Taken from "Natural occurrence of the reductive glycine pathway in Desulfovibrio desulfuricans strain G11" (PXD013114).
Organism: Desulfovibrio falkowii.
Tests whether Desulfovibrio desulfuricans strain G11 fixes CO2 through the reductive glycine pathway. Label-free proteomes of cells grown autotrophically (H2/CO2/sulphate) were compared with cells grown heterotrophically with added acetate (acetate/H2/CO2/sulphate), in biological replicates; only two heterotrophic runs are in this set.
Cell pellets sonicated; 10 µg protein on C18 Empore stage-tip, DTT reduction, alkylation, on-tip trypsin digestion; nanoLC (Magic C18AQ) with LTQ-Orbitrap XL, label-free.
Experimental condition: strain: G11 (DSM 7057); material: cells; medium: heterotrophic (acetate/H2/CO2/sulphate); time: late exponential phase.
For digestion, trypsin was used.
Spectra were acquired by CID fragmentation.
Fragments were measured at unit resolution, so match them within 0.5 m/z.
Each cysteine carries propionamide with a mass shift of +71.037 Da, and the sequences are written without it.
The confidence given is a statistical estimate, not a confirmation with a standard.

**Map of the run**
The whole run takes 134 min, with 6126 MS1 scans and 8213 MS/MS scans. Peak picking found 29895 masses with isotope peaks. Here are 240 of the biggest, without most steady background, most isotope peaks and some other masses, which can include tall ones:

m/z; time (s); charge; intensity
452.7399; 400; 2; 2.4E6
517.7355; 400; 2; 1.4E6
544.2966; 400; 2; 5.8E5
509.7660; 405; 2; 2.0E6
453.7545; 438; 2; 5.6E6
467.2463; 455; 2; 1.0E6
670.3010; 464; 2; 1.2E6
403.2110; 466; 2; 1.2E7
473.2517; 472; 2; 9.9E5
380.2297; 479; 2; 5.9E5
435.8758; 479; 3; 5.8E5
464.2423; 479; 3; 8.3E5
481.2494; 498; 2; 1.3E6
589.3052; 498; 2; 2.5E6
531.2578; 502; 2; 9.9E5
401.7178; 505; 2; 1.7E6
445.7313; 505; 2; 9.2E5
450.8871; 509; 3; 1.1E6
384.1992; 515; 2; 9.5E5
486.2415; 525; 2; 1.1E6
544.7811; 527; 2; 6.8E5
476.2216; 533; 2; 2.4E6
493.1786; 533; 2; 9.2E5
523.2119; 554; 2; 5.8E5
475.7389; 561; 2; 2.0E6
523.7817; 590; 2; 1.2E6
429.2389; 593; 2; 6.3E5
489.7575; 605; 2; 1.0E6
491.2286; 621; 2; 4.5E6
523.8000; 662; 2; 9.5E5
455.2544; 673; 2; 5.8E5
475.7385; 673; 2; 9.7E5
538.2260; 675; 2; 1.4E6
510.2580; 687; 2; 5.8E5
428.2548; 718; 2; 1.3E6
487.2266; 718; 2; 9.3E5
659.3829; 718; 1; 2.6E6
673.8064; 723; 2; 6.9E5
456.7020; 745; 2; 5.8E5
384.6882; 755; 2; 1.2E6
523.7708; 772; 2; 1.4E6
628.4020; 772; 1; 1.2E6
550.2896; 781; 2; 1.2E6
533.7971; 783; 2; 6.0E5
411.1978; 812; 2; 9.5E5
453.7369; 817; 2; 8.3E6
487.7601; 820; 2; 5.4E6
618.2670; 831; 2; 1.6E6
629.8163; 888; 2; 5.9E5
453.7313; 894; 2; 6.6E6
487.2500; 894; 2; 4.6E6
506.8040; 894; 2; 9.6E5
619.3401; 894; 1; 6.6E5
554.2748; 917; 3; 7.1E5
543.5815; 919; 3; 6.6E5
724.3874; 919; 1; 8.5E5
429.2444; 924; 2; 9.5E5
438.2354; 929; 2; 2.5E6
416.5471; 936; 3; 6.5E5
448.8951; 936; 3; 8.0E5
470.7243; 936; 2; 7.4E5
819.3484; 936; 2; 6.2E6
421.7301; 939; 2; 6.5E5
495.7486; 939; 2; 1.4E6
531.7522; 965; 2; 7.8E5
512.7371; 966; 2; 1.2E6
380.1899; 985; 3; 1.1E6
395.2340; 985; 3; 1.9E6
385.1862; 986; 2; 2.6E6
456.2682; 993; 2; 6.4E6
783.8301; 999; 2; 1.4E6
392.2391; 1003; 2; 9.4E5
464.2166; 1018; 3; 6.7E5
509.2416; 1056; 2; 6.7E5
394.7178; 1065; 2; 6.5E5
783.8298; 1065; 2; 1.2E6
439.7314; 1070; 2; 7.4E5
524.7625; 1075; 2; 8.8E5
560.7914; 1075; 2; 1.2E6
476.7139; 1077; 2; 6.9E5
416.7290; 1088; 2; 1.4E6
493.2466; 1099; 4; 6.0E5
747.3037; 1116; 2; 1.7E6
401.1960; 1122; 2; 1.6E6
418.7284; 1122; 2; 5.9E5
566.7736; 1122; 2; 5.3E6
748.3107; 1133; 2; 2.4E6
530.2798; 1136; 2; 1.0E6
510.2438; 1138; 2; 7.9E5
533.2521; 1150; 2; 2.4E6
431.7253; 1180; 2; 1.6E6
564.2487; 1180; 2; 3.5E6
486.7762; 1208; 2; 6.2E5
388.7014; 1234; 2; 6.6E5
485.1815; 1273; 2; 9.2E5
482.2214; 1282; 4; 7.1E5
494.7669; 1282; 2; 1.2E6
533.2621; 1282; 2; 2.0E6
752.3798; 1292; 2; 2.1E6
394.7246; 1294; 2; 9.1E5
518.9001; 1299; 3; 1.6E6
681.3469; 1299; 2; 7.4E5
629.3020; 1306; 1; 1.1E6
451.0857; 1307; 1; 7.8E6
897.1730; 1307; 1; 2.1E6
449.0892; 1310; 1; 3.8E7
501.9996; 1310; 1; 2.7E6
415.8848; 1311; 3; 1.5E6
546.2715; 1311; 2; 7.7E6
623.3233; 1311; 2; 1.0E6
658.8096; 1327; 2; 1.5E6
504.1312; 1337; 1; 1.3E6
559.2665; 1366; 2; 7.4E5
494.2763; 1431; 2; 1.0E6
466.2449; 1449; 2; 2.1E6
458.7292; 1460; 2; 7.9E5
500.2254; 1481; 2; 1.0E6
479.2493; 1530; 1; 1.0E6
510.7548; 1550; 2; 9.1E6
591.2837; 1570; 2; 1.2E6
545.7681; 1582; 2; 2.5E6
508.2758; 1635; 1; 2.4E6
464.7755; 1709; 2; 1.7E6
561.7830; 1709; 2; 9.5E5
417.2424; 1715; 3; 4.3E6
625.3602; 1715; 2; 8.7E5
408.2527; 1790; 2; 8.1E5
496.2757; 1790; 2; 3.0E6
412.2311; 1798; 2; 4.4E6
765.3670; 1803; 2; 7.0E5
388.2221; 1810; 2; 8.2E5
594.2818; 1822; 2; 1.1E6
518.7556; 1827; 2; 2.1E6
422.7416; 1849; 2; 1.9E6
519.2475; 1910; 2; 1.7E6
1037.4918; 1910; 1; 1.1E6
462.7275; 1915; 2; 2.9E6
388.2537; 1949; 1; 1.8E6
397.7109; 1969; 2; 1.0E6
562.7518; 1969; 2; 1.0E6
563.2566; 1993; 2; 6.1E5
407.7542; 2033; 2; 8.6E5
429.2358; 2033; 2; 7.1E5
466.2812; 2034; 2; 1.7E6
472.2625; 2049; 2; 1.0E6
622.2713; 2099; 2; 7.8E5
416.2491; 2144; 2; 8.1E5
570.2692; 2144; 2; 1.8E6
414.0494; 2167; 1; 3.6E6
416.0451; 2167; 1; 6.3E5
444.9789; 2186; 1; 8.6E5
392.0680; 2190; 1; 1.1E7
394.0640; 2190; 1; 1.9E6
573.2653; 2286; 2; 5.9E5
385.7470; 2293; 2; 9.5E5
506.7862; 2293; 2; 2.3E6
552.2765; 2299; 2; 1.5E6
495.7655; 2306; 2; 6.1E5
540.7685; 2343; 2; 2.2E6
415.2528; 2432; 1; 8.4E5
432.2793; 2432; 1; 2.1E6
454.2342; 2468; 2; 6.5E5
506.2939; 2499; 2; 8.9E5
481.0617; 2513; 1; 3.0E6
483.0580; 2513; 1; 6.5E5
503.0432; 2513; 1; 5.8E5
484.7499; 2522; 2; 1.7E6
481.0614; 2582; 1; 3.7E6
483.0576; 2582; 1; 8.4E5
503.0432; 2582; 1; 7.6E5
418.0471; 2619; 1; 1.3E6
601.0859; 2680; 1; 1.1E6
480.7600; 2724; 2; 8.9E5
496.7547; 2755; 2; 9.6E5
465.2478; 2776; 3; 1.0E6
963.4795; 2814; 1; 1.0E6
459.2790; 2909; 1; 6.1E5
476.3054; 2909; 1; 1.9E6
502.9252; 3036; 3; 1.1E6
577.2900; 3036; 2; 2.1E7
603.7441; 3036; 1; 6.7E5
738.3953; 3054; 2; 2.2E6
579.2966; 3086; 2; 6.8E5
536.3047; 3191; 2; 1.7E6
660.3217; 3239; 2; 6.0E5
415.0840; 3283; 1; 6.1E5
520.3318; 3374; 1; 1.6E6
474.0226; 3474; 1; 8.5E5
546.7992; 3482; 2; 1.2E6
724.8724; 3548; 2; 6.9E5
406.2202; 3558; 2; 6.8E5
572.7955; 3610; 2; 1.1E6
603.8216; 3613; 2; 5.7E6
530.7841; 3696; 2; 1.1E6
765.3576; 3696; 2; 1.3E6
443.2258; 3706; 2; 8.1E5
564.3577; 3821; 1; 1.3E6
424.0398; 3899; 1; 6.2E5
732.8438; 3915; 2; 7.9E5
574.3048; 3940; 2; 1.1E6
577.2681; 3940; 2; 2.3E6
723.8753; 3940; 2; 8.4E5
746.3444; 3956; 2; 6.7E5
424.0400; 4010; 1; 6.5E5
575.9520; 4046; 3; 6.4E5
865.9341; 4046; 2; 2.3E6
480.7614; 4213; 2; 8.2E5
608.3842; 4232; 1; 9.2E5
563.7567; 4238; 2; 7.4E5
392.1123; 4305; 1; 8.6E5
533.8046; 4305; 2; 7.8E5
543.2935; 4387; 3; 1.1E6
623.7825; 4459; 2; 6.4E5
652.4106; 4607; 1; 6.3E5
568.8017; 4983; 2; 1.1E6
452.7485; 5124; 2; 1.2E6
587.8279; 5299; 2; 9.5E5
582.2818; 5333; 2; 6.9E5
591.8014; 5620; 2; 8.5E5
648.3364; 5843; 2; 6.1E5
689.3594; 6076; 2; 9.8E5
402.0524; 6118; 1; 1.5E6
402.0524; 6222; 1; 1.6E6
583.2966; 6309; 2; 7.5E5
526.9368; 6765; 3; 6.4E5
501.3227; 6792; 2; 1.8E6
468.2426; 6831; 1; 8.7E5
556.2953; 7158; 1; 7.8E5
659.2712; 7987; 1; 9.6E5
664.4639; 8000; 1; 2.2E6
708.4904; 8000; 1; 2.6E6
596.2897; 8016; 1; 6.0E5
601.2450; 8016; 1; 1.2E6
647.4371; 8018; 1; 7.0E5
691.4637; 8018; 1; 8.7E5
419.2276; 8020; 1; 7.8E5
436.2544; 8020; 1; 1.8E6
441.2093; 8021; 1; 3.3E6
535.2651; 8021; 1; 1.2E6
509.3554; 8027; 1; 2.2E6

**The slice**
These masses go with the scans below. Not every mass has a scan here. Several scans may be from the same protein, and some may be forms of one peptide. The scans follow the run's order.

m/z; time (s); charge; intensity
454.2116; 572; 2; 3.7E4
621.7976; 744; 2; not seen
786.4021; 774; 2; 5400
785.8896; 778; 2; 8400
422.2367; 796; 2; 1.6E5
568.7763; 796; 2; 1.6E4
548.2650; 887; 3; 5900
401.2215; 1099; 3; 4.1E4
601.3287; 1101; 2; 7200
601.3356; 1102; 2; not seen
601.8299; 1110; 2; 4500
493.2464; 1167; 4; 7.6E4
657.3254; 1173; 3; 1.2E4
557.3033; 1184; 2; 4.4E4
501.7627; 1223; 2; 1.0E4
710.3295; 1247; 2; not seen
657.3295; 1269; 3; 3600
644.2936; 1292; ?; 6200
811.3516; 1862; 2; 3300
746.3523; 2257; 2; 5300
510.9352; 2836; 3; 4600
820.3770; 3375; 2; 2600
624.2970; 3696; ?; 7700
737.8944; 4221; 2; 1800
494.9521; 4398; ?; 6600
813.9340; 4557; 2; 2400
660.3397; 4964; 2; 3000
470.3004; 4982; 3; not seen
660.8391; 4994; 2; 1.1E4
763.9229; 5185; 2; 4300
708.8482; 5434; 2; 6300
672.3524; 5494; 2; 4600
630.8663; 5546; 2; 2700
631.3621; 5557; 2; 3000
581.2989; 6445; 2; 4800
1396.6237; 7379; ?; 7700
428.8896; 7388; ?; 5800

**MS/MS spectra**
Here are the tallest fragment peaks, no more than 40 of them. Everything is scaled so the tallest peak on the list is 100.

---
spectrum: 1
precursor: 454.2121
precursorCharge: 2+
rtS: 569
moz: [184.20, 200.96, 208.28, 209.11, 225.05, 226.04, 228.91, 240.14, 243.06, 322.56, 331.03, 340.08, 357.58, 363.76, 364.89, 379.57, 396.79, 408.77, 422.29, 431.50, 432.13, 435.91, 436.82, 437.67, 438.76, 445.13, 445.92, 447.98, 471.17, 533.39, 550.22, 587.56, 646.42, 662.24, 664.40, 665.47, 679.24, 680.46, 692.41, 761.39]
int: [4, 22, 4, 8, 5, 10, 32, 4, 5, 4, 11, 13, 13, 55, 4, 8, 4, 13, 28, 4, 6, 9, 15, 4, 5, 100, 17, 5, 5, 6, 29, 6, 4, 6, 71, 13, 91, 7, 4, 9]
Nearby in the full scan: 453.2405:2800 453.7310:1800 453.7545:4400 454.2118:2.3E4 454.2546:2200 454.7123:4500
Matched peaks:
y3 +TCK	422.29
y4 +Q	550.22
y5 +E	679.24
y6++ +L	396.79
b2 +DL	228.91
b6	761.39
y4-NH3	533.39
y5-NH3	662.24
a2	200.96
b3-H2O or y5++	340.08
precursor-H2O++	445.13
Proposed sequence: DLEQTCK
Certainty: fairly high, 95%
Not ruled out: none close

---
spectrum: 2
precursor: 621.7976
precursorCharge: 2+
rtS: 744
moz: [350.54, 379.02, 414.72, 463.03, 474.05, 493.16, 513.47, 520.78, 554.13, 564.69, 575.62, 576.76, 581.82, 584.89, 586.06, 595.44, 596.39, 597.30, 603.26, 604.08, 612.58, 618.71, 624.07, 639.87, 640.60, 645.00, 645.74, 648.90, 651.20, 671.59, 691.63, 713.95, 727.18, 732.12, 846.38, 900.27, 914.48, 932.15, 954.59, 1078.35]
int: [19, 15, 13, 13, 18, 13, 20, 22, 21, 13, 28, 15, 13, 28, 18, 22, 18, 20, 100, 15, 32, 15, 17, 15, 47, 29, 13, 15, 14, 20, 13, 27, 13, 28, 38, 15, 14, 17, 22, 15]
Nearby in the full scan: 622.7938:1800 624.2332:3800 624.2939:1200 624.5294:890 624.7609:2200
Matched peaks:
y6	603.26
y8 +NE	846.38
b5-H2O	493.16
b11-H2O	1078.35
precursor-H2O++	612.58
y6 13C	604.08
Proposed sequence: EPVANEADNGVK
Certainty: fairly high, 90%
Not ruled out: none close

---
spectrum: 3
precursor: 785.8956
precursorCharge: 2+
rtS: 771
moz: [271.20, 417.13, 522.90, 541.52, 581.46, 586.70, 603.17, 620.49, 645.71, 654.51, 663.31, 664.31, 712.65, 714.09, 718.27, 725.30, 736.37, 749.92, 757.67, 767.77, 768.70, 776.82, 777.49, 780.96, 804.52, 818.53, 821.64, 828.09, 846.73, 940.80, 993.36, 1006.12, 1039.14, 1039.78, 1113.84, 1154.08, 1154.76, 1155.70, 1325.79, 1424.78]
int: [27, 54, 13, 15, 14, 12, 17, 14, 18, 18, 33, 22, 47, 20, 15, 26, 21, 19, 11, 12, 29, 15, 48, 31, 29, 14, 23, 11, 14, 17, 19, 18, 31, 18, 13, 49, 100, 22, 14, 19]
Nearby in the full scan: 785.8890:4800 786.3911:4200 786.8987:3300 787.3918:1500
Matched peaks:
y4	417.13
y6 +AD	603.17
b7	725.30
b10 +NEA	1039.14
b13++ +DNG	663.31
b14 +V	1424.78
b14++	712.65
b6 or b13-H2O++	654.51
precursor-H2O++	776.82
Proposed sequence: ATREPVANEADNGVK
Certainty: high, 99%
Not ruled out: none close

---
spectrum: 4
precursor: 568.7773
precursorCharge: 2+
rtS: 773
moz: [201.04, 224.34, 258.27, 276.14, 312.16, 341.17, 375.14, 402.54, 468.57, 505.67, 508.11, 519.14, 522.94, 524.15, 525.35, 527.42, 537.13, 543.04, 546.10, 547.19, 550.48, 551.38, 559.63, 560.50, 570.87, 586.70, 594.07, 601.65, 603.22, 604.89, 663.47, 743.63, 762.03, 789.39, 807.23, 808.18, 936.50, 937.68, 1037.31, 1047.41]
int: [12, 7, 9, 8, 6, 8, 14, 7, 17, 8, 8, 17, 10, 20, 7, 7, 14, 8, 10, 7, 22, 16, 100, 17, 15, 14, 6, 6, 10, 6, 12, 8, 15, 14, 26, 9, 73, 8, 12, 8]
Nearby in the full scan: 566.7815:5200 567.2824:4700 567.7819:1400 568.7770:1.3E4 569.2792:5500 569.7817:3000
Matched peaks:
y2 +EK	276.14
y3 +V	375.14
y5 +EV	603.22
y7 +GM(ox)	807.23
y8 +E	936.50
y8++	468.57
y9 +T	1037.31
y9++	519.14
b2 +VT	201.04
b7	762.03
y7-H2O	789.39
b3-H2O	312.16
precursor-H2O++	559.63
y7 13C	808.18
y8 13C	937.68
Proposed sequence: VTEGM(ox)EVVEK
Certainty: high, 99%
Not ruled out: none close

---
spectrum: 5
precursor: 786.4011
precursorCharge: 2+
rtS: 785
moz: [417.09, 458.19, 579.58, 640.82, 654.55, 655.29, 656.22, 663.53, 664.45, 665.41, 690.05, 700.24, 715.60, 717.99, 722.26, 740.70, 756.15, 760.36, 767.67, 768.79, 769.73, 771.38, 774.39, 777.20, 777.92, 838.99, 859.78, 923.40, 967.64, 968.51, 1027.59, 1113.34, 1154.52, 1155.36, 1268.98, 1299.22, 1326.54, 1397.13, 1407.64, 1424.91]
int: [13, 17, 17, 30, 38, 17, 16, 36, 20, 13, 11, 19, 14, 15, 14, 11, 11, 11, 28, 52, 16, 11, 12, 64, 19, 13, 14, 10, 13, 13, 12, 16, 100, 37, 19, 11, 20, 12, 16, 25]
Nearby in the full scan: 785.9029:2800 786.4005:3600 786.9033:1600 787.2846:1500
Matched peaks:
y4	417.09
y13++	700.24
b4	458.19
b6 +PV	654.55
b11	1154.52
b13++ +NG	663.53
b14 +V	1424.91
b14-NH3	1407.64
precursor-H2O++	777.20
b11 13C	1155.36
Proposed sequence: ATREPVANEADNGVK via the M+1 peak
Certainty: high, 99%
Not ruled out: none close

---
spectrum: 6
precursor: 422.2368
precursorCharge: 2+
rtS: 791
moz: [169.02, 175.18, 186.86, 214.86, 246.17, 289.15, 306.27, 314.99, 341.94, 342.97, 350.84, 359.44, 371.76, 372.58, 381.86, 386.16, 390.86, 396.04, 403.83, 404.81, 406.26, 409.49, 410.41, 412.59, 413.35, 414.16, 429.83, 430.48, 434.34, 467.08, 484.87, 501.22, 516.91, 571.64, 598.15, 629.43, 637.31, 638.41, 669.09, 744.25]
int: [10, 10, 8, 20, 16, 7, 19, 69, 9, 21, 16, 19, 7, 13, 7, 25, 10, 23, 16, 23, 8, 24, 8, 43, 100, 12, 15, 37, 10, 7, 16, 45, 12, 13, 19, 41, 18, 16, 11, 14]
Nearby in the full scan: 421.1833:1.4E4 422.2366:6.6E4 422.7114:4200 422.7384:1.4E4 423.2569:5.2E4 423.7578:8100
Matched peaks:
y1 +R	175.18
y2 +A	246.17
y4 +AL	430.48
y5 +A	501.22
y6 +Q	629.43
y7 +D	744.25
y7++	372.58
b2 +VD	214.86
b3 +Q	342.97
b6 +AAL	598.15
b7 +A	669.09
b4-H2O	396.04
b5-H2O	467.08
a2	186.86
a3	314.99
precursor-H2O++	413.35
Proposed sequence: VDQAALAR
Certainty: high, 99%
Not ruled out: none close

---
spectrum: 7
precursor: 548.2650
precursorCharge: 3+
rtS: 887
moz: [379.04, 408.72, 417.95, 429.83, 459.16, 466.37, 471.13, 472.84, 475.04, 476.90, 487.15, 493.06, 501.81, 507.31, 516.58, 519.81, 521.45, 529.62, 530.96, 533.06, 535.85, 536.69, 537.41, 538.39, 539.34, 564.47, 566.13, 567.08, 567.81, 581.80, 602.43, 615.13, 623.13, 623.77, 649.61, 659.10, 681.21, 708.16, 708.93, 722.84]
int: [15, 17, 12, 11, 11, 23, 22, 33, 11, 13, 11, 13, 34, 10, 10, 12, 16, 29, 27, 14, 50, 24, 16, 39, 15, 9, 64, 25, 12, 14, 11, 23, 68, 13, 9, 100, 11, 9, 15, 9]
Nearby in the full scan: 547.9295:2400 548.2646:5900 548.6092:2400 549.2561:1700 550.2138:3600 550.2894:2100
Matched peaks:
y7++	408.72
y8++ +D	466.37
y9++ +A	501.81
y10++ +E	566.13
y11++ +N	623.13
y12++ +A	659.10
y13+++ +V	472.84
Proposed sequence: EPVANEADNGVKNER via the M+1 peak
Certainty: medium, 75%
Not ruled out: EPVAN(deam)EADNGVKNER [very low, 20%]

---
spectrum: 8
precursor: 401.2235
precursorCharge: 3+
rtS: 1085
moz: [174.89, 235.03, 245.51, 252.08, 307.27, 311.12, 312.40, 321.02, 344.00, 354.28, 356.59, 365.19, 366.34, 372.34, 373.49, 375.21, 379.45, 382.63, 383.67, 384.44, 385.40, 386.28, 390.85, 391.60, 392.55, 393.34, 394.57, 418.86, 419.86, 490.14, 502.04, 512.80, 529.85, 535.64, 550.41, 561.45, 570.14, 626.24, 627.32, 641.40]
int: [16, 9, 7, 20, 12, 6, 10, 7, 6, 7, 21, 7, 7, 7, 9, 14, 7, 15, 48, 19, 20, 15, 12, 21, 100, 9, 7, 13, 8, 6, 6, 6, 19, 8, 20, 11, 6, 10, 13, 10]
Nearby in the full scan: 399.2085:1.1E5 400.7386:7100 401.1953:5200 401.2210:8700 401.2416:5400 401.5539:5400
Matched peaks:
y4	490.14
y5 +A	561.45
y7++ +LA	373.49
y9++ +EQ	502.04
b6	641.40
b3-H2O	311.12
Proposed sequence: AKEQLAAVESR
Certainty: high, 99%
Not ruled out: none close

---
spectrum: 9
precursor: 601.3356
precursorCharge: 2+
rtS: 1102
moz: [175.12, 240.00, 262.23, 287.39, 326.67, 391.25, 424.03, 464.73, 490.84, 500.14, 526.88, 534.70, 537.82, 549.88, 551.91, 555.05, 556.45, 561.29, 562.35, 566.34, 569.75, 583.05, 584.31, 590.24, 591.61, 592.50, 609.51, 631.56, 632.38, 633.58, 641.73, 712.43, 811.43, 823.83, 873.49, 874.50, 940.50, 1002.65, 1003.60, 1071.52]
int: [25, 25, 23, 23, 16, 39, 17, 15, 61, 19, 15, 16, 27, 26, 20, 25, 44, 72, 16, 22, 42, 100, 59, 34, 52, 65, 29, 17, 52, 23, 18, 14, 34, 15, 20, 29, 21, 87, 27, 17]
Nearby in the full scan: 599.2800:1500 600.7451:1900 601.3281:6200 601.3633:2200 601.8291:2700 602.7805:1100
Matched peaks:
y1 +R	175.12
y2 +S	262.23
y3 +E	391.25
y5 +AV	561.29
y6 +A	632.38
y8 +QL	873.49
y9 +E	1002.65
b7	712.43
b8 +V	811.43
b9 +E	940.50
precursor-H2O++	592.50
y5 13C	562.35
y6 13C	633.58
y9 13C	1003.60
Proposed sequence: AKEQLAAVESR
Certainty: fairly high, 90%
Not ruled out: none close

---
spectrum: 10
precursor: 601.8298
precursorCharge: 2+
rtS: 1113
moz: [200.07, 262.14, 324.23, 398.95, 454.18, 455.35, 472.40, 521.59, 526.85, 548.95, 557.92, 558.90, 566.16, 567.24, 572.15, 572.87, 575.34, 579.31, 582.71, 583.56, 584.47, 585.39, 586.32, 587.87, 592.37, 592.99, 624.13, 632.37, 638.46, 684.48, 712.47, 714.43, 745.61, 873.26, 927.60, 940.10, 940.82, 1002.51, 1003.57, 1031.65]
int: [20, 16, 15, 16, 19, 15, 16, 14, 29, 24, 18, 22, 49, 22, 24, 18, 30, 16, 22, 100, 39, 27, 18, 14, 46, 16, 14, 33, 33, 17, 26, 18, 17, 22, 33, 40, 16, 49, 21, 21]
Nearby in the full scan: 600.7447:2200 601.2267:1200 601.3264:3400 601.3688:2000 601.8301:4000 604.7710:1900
Matched peaks:
y2 +SR	262.14
y6	632.37
y7 +L	745.61
y8 +Q	873.26
y9 +E	1002.51
y10++ +K	566.16
b2 +AK	200.07
b7	712.47
precursor-H2O++	592.37
y9 13C	1003.57
Proposed sequence: AKEQLAAVESR via the M+1 peak
Certainty: high, 99%
Not ruled out: none close

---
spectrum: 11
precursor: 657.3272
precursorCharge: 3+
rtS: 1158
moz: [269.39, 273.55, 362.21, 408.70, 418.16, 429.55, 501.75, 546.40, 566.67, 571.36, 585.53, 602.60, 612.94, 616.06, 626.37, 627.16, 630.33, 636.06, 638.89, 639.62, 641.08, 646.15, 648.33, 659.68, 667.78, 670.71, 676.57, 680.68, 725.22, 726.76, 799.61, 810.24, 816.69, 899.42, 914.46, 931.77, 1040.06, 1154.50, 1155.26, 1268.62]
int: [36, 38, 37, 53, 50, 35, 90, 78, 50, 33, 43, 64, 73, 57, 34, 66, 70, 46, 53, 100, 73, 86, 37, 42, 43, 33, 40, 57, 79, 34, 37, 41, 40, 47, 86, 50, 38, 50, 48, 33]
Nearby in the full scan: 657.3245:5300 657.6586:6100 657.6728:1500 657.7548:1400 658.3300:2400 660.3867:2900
Matched peaks:
y3 +NER	418.16
y4 +K	546.40
y9++	501.75
y10++ +E	566.67
y16++	899.42
b7	725.22
b11	1154.50
b12 +N	1268.62
Proposed sequence: ATREPVANEADNGVKNER
Certainty: high, 99%
Not ruled out: none close

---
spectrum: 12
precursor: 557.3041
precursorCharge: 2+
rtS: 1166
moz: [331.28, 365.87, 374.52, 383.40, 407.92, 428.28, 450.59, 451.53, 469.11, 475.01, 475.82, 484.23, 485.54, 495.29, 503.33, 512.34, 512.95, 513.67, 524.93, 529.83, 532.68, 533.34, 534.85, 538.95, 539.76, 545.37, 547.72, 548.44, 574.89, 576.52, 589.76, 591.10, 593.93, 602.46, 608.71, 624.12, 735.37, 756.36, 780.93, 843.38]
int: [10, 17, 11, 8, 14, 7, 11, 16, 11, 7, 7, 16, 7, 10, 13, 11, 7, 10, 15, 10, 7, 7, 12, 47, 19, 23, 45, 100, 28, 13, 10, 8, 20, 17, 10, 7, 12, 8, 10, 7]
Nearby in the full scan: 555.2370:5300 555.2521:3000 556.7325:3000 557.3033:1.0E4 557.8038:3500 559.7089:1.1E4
Matched peaks:
y3 +QAR	374.52
y4 +E	503.33
y5 +V	602.46
y7 +QI	843.38
b5	512.34
b5-NH3	495.29
precursor-H2O++	548.44
Proposed sequence: QAAQIVEQAR
Certainty: fairly high, 90%
Not ruled out: none close

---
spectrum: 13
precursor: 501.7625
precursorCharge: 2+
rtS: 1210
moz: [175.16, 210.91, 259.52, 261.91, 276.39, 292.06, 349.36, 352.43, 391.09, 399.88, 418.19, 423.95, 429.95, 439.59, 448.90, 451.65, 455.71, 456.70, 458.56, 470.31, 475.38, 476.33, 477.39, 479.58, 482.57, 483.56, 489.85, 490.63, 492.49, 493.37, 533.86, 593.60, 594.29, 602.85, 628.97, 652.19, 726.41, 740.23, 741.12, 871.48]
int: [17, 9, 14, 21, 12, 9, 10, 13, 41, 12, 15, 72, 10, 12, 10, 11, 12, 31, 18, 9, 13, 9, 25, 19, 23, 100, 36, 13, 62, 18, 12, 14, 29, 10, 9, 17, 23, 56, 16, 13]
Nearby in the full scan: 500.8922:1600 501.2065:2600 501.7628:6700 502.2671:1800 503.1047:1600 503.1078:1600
Against scan 9, this peptide measures about 199.15 Da lighter. The peaks in common include scan 9's y1, y2 and y3.
Matched peaks:
y1 +R	175.16
y2 +S	261.91
y3 +E	391.09
y4 +V	489.85
b4-H2O	423.95
b6-H2O	594.29
precursor-H2O++	492.49
Proposed sequence: EQLAAVESR
Certainty: fairly high, 95%
Not ruled out: none close

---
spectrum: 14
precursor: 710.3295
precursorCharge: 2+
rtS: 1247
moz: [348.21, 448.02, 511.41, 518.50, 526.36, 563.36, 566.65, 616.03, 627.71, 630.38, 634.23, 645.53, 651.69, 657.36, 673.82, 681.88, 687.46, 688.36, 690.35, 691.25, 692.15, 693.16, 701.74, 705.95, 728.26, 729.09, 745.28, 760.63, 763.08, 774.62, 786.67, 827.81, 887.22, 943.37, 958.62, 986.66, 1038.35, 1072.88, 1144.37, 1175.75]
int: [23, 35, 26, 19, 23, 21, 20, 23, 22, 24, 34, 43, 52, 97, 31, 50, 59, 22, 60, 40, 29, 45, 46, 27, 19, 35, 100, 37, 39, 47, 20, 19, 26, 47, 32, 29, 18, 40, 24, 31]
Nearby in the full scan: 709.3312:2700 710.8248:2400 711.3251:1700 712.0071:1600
Matched peaks:
y6	657.36
y8 +TE	887.22
y9 +A	958.62
y11 +AD	1144.37
b6	634.23
y12-H2O++	627.71
b6-H2O	616.03
b7-H2O	745.28
Proposed sequence: FQADATEPAQEGR
Certainty: fairly high, 90%
Not ruled out: none close

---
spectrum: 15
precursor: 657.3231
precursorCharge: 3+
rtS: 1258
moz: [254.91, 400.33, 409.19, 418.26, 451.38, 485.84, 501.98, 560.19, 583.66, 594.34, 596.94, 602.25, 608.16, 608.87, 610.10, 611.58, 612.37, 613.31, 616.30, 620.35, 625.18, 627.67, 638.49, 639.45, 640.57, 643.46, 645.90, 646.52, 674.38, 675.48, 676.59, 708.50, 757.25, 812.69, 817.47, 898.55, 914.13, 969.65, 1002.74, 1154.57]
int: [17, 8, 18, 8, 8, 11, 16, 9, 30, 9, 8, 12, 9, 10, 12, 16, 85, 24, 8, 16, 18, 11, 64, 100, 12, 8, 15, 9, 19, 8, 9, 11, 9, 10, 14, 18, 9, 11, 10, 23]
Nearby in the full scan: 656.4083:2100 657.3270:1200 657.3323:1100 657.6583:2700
The same precursor as scan 11, but 2 min later. The peaks in common include that scan's b11, y3 and y9++.
Matched peaks:
y3 +NER	418.26
y9++	501.98
y13++	708.50
y14++ +P	757.25
b11	1154.57
b17++	898.55
Proposed sequence: ATREPVANEADNGVKNER
Certainty: fairly high, 90%
Not ruled out: none close

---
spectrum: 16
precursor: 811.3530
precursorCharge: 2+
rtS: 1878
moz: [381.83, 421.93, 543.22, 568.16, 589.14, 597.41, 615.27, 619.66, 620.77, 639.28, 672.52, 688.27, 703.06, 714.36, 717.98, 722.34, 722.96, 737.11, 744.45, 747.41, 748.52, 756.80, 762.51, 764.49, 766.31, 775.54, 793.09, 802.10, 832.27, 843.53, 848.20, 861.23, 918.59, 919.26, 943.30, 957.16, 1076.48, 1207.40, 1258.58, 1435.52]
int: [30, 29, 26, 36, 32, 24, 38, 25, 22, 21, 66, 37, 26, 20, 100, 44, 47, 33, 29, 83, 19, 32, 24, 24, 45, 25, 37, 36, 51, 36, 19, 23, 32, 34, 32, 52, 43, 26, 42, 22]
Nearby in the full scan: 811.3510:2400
Matched peaks:
y5	589.14
y7 +DQ	832.27
y9 +DE	1076.48
y10 +M	1207.40
y12 +DI	1435.52
precursor-H2O++	802.10
Proposed sequence: VSDIMDEDQQDAQK
Certainty: fairly high, 90%
Not ruled out: none close

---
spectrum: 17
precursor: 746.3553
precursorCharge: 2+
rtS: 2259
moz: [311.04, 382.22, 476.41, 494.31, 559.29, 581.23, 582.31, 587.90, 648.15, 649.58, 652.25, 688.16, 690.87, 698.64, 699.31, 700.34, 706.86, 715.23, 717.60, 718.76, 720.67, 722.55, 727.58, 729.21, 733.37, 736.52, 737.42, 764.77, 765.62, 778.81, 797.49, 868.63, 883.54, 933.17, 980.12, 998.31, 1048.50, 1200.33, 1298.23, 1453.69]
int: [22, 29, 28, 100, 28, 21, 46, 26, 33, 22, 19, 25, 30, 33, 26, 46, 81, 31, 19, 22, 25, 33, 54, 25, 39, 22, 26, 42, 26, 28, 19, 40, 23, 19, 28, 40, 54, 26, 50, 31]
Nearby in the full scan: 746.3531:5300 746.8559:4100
Matched peaks:
y4	494.31
y9	1048.50
b5	559.29
b9	998.31
precursor-H2O++	737.42
Proposed sequence: TNNNDPTQIPSYK
Certainty: medium, 70%
Not ruled out: none close

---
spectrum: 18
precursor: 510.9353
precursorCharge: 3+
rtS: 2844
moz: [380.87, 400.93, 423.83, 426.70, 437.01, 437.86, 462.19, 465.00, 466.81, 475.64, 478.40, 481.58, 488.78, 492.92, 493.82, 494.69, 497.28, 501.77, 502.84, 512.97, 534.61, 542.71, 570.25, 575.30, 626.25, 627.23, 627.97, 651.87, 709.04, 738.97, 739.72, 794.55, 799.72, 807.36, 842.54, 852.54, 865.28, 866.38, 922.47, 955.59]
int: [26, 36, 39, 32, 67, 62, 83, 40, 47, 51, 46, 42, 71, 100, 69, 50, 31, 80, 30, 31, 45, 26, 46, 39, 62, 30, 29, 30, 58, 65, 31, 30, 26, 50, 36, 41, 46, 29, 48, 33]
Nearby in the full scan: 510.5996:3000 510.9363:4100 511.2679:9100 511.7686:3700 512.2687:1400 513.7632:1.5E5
Matched peaks:
y4	462.19
y5 +L	575.30
y11++	651.87
y12++ +N	709.04
b7	842.54
b8 +I	955.59
b8++	478.40
b10++ +LA	570.25
Proposed sequence: LNEEREAILAESR via the M+1 peak
Certainty: high, 99%
Not ruled out: none close

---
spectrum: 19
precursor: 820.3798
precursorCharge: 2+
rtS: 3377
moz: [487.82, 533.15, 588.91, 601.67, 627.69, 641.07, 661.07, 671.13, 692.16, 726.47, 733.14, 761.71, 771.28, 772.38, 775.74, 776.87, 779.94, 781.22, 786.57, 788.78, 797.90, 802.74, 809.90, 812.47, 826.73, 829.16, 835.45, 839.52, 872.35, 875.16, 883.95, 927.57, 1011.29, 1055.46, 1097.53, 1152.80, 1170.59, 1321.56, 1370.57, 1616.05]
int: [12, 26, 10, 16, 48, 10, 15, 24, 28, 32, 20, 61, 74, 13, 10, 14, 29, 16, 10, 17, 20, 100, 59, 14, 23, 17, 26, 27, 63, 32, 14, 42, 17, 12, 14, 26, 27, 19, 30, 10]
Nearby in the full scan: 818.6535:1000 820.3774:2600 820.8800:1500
Matched peaks:
y6	812.47
y7 +D	927.57
y8 +Q	1055.46
y12++	771.28
y4-H2O	533.15
Proposed sequence: VPCTLQDSCNYVR
Certainty: medium, 70%
Not ruled out: none close

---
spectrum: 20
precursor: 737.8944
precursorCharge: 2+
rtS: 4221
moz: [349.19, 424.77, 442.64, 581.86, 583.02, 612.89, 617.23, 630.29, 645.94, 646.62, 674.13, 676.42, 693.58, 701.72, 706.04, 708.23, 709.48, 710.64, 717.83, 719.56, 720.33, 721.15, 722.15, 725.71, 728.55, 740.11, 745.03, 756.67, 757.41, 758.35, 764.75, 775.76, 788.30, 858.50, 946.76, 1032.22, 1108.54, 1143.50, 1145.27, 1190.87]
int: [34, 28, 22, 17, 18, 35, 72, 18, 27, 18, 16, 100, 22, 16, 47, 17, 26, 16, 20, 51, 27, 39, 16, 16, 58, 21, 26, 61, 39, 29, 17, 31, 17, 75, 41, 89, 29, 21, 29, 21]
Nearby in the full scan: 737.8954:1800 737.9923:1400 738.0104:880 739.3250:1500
Matched peaks:
y3 +TTK	349.19
y7	757.41
y8 +T	858.50
y11++ +LLC	630.29
b5	617.23
b10-H2O	1108.54
precursor-H2O++	728.55
Proposed sequence: SELLCTPTPITTK
Certainty: high, 99%
Not ruled out: none close

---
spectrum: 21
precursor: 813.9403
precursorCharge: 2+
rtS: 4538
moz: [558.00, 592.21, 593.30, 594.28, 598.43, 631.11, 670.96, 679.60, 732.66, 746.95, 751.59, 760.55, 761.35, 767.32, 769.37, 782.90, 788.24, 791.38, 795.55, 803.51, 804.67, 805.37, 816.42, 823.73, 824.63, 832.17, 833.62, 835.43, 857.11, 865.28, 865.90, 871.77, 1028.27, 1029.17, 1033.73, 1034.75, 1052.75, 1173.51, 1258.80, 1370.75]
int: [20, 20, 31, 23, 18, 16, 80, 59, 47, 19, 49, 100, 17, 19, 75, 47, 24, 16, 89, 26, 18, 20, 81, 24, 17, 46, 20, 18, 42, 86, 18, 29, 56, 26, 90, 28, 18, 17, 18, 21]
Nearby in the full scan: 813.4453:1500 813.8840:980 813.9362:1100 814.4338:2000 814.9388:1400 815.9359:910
Matched peaks:
y5	593.30
y7 +PL	803.51
y10 +PGA	1028.27
y13 +EGR	1370.75
b6	598.43
b9 +PGA	823.73
b11 +PL	1033.73
b13 +PQ	1258.80
b14++ +V	679.60
y10 13C	1029.17
b11 13C	1034.75
Proposed sequence: AALEGRPGAPLPQVYS via the M+1 peak
Certainty: medium, 80%
Not ruled out: none close

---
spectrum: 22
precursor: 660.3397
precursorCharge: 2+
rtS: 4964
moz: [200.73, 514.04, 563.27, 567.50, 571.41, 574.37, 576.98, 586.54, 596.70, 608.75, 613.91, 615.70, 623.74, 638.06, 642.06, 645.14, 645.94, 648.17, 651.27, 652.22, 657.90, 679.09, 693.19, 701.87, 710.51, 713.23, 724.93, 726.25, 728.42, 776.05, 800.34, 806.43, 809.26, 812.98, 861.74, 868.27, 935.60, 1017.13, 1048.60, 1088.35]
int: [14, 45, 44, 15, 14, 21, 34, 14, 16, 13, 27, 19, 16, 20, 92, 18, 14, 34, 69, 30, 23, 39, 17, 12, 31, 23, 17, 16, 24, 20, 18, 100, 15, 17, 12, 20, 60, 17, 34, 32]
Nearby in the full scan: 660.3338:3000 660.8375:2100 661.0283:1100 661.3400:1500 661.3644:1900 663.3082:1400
Matched peaks:
y7	806.43
y8 +E	935.60
y9 +I	1048.60
y10++ +V	574.37
b5	514.04
b6 +G	571.41
b10	1088.35
precursor-H2O++	651.27
Proposed sequence: ATVIEGPYWAGR
Certainty: high, 99%
Not ruled out: none close

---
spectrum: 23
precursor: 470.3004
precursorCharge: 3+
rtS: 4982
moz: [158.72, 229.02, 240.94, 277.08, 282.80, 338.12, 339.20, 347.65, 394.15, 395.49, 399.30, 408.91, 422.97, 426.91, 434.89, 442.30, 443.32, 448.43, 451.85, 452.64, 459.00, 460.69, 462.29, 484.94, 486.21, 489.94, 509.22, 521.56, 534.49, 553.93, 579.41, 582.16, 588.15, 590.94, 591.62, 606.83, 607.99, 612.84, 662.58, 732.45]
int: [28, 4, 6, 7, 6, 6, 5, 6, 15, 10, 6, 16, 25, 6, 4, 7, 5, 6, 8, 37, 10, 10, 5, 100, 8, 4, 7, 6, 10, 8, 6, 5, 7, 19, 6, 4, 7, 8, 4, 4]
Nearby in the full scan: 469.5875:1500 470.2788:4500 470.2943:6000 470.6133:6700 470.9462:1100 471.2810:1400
Matched peaks: none
Proposed sequence: unknown

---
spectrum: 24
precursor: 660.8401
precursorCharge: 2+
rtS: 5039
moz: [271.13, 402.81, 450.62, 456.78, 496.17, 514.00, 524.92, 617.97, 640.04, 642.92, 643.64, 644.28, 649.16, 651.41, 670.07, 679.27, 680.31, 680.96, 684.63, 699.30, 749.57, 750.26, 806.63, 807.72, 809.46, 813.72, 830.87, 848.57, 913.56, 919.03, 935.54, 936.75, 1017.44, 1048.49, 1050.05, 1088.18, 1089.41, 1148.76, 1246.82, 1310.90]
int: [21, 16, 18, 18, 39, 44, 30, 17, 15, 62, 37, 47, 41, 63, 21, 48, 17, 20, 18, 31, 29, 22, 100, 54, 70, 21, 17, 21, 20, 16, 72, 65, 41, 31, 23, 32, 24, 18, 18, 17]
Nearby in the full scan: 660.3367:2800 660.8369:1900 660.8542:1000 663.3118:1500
Matched peaks:
y6	749.57
y7 +G	806.63
y8 +E	935.54
y9 +I	1048.49
y9++	524.92
b5	514.00
b9	1017.44
b5-H2O	496.17
precursor-H2O++	651.41
y7 13C	807.72
Proposed sequence: ATVIEGPYWAGR via the M+1 peak
Certainty: high, 99%
Not ruled out: none close

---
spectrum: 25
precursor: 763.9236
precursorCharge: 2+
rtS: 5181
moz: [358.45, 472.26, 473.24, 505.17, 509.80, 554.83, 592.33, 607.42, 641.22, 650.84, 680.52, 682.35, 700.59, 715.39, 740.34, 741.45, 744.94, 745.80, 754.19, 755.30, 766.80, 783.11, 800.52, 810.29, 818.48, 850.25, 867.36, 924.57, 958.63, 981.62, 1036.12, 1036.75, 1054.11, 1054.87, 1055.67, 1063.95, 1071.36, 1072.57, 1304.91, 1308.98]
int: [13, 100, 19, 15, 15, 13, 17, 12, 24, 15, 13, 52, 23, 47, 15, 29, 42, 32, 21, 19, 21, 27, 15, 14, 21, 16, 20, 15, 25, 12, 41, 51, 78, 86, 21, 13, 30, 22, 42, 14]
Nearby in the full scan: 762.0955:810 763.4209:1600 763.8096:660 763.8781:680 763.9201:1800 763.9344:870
Matched peaks:
y4	472.26
y6 +PI	682.35
y7 +Q	810.29
y8 +G	867.36
b9-NH3	924.57
b6-H2O or y12-H2O++	641.22
y4 13C	473.24
Proposed sequence: LLSMTIGQPIPNNK via the M+1 peak
Certainty: medium, 65%
Not ruled out: none close

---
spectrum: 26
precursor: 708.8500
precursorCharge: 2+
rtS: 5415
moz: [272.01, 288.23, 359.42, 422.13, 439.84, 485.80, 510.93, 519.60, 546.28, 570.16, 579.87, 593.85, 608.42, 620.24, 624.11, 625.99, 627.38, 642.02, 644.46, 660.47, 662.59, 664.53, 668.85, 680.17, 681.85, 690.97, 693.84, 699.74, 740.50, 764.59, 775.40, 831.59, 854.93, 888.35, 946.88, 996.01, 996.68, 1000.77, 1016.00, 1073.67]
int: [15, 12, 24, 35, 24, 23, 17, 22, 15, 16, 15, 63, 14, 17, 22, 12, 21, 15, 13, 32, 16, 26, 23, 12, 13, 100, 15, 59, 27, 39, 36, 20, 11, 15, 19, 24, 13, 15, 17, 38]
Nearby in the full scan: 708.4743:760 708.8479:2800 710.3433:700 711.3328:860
Matched peaks:
y4	546.28
y5 +N	660.47
y6 +D	775.40
y7 +L	888.35
y10 +GGA	1073.67
y11++ +I	593.85
y12++ +T	644.46
precursor-H2O++	699.74
Proposed sequence: ETIGGALDNLEER
Certainty: high, 99%
Not ruled out: none close

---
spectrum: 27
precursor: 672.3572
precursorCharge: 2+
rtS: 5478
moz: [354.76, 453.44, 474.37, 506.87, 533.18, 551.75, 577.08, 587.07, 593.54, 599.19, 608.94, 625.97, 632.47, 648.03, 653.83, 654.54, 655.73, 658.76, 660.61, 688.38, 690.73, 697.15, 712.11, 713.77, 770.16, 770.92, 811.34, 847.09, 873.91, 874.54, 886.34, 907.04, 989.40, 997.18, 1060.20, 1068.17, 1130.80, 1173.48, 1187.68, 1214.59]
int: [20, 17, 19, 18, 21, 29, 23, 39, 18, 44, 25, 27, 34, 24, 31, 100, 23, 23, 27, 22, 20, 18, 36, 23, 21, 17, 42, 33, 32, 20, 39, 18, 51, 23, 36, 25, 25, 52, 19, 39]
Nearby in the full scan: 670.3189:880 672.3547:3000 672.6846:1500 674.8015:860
Matched peaks:
y5	533.18
y6 +V	632.47
y8 +EI	874.54
y9 +D	989.40
y10 +A	1060.20
y11 +I	1173.48
y11++	587.07
b6	599.19
b7 +I	712.11
b8 +V	811.34
b10 +DA	997.18
Proposed sequence: AVIADEIVDAAEK
Certainty: high, 99%
Not ruled out: none close

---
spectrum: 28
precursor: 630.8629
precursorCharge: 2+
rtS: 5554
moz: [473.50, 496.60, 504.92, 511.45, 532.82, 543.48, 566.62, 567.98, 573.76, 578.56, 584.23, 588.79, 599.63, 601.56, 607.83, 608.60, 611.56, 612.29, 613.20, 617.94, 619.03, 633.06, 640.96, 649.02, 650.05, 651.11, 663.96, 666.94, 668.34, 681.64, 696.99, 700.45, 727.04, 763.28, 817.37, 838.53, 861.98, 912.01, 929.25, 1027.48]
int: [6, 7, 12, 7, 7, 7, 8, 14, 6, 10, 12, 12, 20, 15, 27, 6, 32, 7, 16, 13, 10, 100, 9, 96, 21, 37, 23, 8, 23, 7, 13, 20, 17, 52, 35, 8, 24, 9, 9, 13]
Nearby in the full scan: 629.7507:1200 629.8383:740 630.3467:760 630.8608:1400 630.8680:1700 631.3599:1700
Matched peaks:
y5	543.48
y7 +GY	763.28
b8	817.37
b10 +PL	1027.48
Proposed sequence: DVLAVGYVPLSK
Certainty: fairly high, 90%
Not ruled out: none close

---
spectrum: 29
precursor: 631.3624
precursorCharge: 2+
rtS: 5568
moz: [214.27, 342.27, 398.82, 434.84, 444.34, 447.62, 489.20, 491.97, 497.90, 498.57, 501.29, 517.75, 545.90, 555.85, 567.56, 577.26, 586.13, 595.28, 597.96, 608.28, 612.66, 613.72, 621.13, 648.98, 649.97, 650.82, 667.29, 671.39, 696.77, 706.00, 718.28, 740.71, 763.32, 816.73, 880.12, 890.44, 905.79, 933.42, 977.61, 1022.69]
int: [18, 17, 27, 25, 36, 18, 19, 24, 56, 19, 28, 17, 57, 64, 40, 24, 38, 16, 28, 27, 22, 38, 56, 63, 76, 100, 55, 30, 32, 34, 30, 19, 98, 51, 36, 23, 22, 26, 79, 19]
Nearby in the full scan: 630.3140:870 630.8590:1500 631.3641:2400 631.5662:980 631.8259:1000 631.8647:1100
Matched peaks:
y4	444.34
y7 +GYV	763.32
y9 +AV	933.42
b7	718.28
Proposed sequence: DVLAVGYVPLSK via the M+1 peak
Certainty: low, 60%
Not ruled out: none close

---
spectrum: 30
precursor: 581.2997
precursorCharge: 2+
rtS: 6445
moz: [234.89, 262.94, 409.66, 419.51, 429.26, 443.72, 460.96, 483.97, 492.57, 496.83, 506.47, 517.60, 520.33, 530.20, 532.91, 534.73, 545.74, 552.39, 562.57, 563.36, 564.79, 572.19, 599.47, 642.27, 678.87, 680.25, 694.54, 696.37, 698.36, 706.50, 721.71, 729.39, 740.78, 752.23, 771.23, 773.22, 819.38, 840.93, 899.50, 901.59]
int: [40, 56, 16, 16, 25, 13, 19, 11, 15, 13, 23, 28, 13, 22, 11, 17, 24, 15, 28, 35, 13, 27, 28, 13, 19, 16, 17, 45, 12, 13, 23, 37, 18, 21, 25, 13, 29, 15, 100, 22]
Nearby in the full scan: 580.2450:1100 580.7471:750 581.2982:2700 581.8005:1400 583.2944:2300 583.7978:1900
Matched peaks:
y6	752.23
y7 +F	899.50
b2 +VY	262.94
b6	773.22
a2	234.89
precursor-H2O++	572.19
Proposed sequence: VYFFDTTLR
Certainty: fairly high, 90%
Not ruled out: none close

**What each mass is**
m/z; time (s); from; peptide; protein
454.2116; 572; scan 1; DLEQTCK; (Fe-S)-binding protein (A0ABQ0E916)
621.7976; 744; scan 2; EPVANEADNGVK; Peptidyl-prolyl cis-trans isomerase (A0ABQ0EBI6)
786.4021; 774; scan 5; ATREPVANEADNGVK via the M+1 peak; Peptidyl-prolyl cis-trans isomerase (A0ABQ0EBI6)
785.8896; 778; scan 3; ATREPVANEADNGVK; Peptidyl-prolyl cis-trans isomerase (A0ABQ0EBI6)
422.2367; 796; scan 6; VDQAALAR; (Fe-S)-binding protein (A0ABQ0E916)
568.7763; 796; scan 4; VTEGM(ox)EVVEK; Peptidyl-prolyl cis-trans isomerase (A0ABQ0EBI6)
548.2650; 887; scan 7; EPVANEADNGVKNER via the M+1 peak (uncertain); Peptidyl-prolyl cis-trans isomerase (A0ABQ0EBI6)
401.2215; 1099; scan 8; AKEQLAAVESR; atpF
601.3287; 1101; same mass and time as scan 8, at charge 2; AKEQLAAVESR; atpF
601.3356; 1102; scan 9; AKEQLAAVESR; atpF
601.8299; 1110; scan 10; AKEQLAAVESR via the M+1 peak; atpF
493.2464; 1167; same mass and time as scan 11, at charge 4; ATREPVANEADNGVKNER; Peptidyl-prolyl cis-trans isomerase (A0ABQ0EBI6)
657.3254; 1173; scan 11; ATREPVANEADNGVKNER; Peptidyl-prolyl cis-trans isomerase (A0ABQ0EBI6)
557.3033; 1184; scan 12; QAAQIVEQAR; atpF
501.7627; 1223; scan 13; EQLAAVESR; atpF
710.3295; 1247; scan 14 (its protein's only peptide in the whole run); FQADATEPAQEGR; Protoporphyrinogen oxidase (A0ABQ0E5Y4) (rests on one peptide)
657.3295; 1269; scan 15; ATREPVANEADNGVKNER; Peptidyl-prolyl cis-trans isomerase (A0ABQ0EBI6)
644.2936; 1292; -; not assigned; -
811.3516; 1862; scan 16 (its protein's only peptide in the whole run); VSDIMDEDQQDAQK; Thioredoxin domain-containing protein (A0ABQ0EBN4) (rests on one peptide)
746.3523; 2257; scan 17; TNNNDPTQIPSYK (uncertain); (Fe-S)-binding protein (A0ABQ0E916), if the peptide is right
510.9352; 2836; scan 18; LNEEREAILAESR via the M+1 peak; atpF
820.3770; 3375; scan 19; VPCTLQDSCNYVR (uncertain); (Fe-S)-binding protein (A0ABQ0E916), if the peptide is right
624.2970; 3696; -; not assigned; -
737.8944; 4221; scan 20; SELLCTPTPITTK; (Fe-S)-binding protein (A0ABQ0E916)
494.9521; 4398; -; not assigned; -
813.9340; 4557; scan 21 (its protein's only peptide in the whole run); AALEGRPGAPLPQVYS via the M+1 peak (uncertain); Alanine--glyoxylate aminotransferase family protein (A0ABQ0E8W5), if the peptide is right (rests on one peptide)
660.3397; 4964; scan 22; ATVIEGPYWAGR; (Fe-S)-binding protein (A0ABQ0E916)
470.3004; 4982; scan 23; not assigned; -
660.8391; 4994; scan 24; ATVIEGPYWAGR via the M+1 peak; (Fe-S)-binding protein (A0ABQ0E916)
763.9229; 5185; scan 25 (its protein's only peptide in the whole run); LLSMTIGQPIPNNK via the M+1 peak (uncertain); leuA, if the peptide is right (rests on one peptide)
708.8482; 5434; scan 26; ETIGGALDNLEER; atpF
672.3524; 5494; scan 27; AVIADEIVDAAEK; atpF
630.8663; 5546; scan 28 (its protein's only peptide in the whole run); DVLAVGYVPLSK; Phosphate-binding protein (A0ABQ0EA36) (rests on one peptide)
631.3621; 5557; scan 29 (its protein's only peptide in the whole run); DVLAVGYVPLSK via the M+1 peak (uncertain); Phosphate-binding protein (A0ABQ0EA36), if the peptide is right (rests on one peptide)
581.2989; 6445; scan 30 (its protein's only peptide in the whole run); VYFFDTTLR; leuA (rests on one peptide)
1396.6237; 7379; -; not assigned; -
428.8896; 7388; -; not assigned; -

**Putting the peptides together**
- Scans 1, 6, 20, 22 and 24: 4 peptides of (Fe-S)-binding protein (Defa_16920, A0ABQ0E916). These scans cover residues 2-14, 38-52 and 289-300 of its 462 residues. Scans 17 and 19 may belong here too.
- Scans 2, 3, 4, 5, 7, 11 and 15: 5 peptides of Peptidyl-prolyl cis-trans isomerase (Defa_26560, A0ABQ0EBI6). These scans cover residues 68-85 and 131-140 of its 169 residues.
- Scans 8, 9, 10, 12, 13, 18, 26 and 27: 6 peptides of ATP synthase subunit b (atpF, A0ABQ0ECP7). These scans cover residues 72-84, 88-98, 102-114, 131-140 and 156-168 of its 193 residues.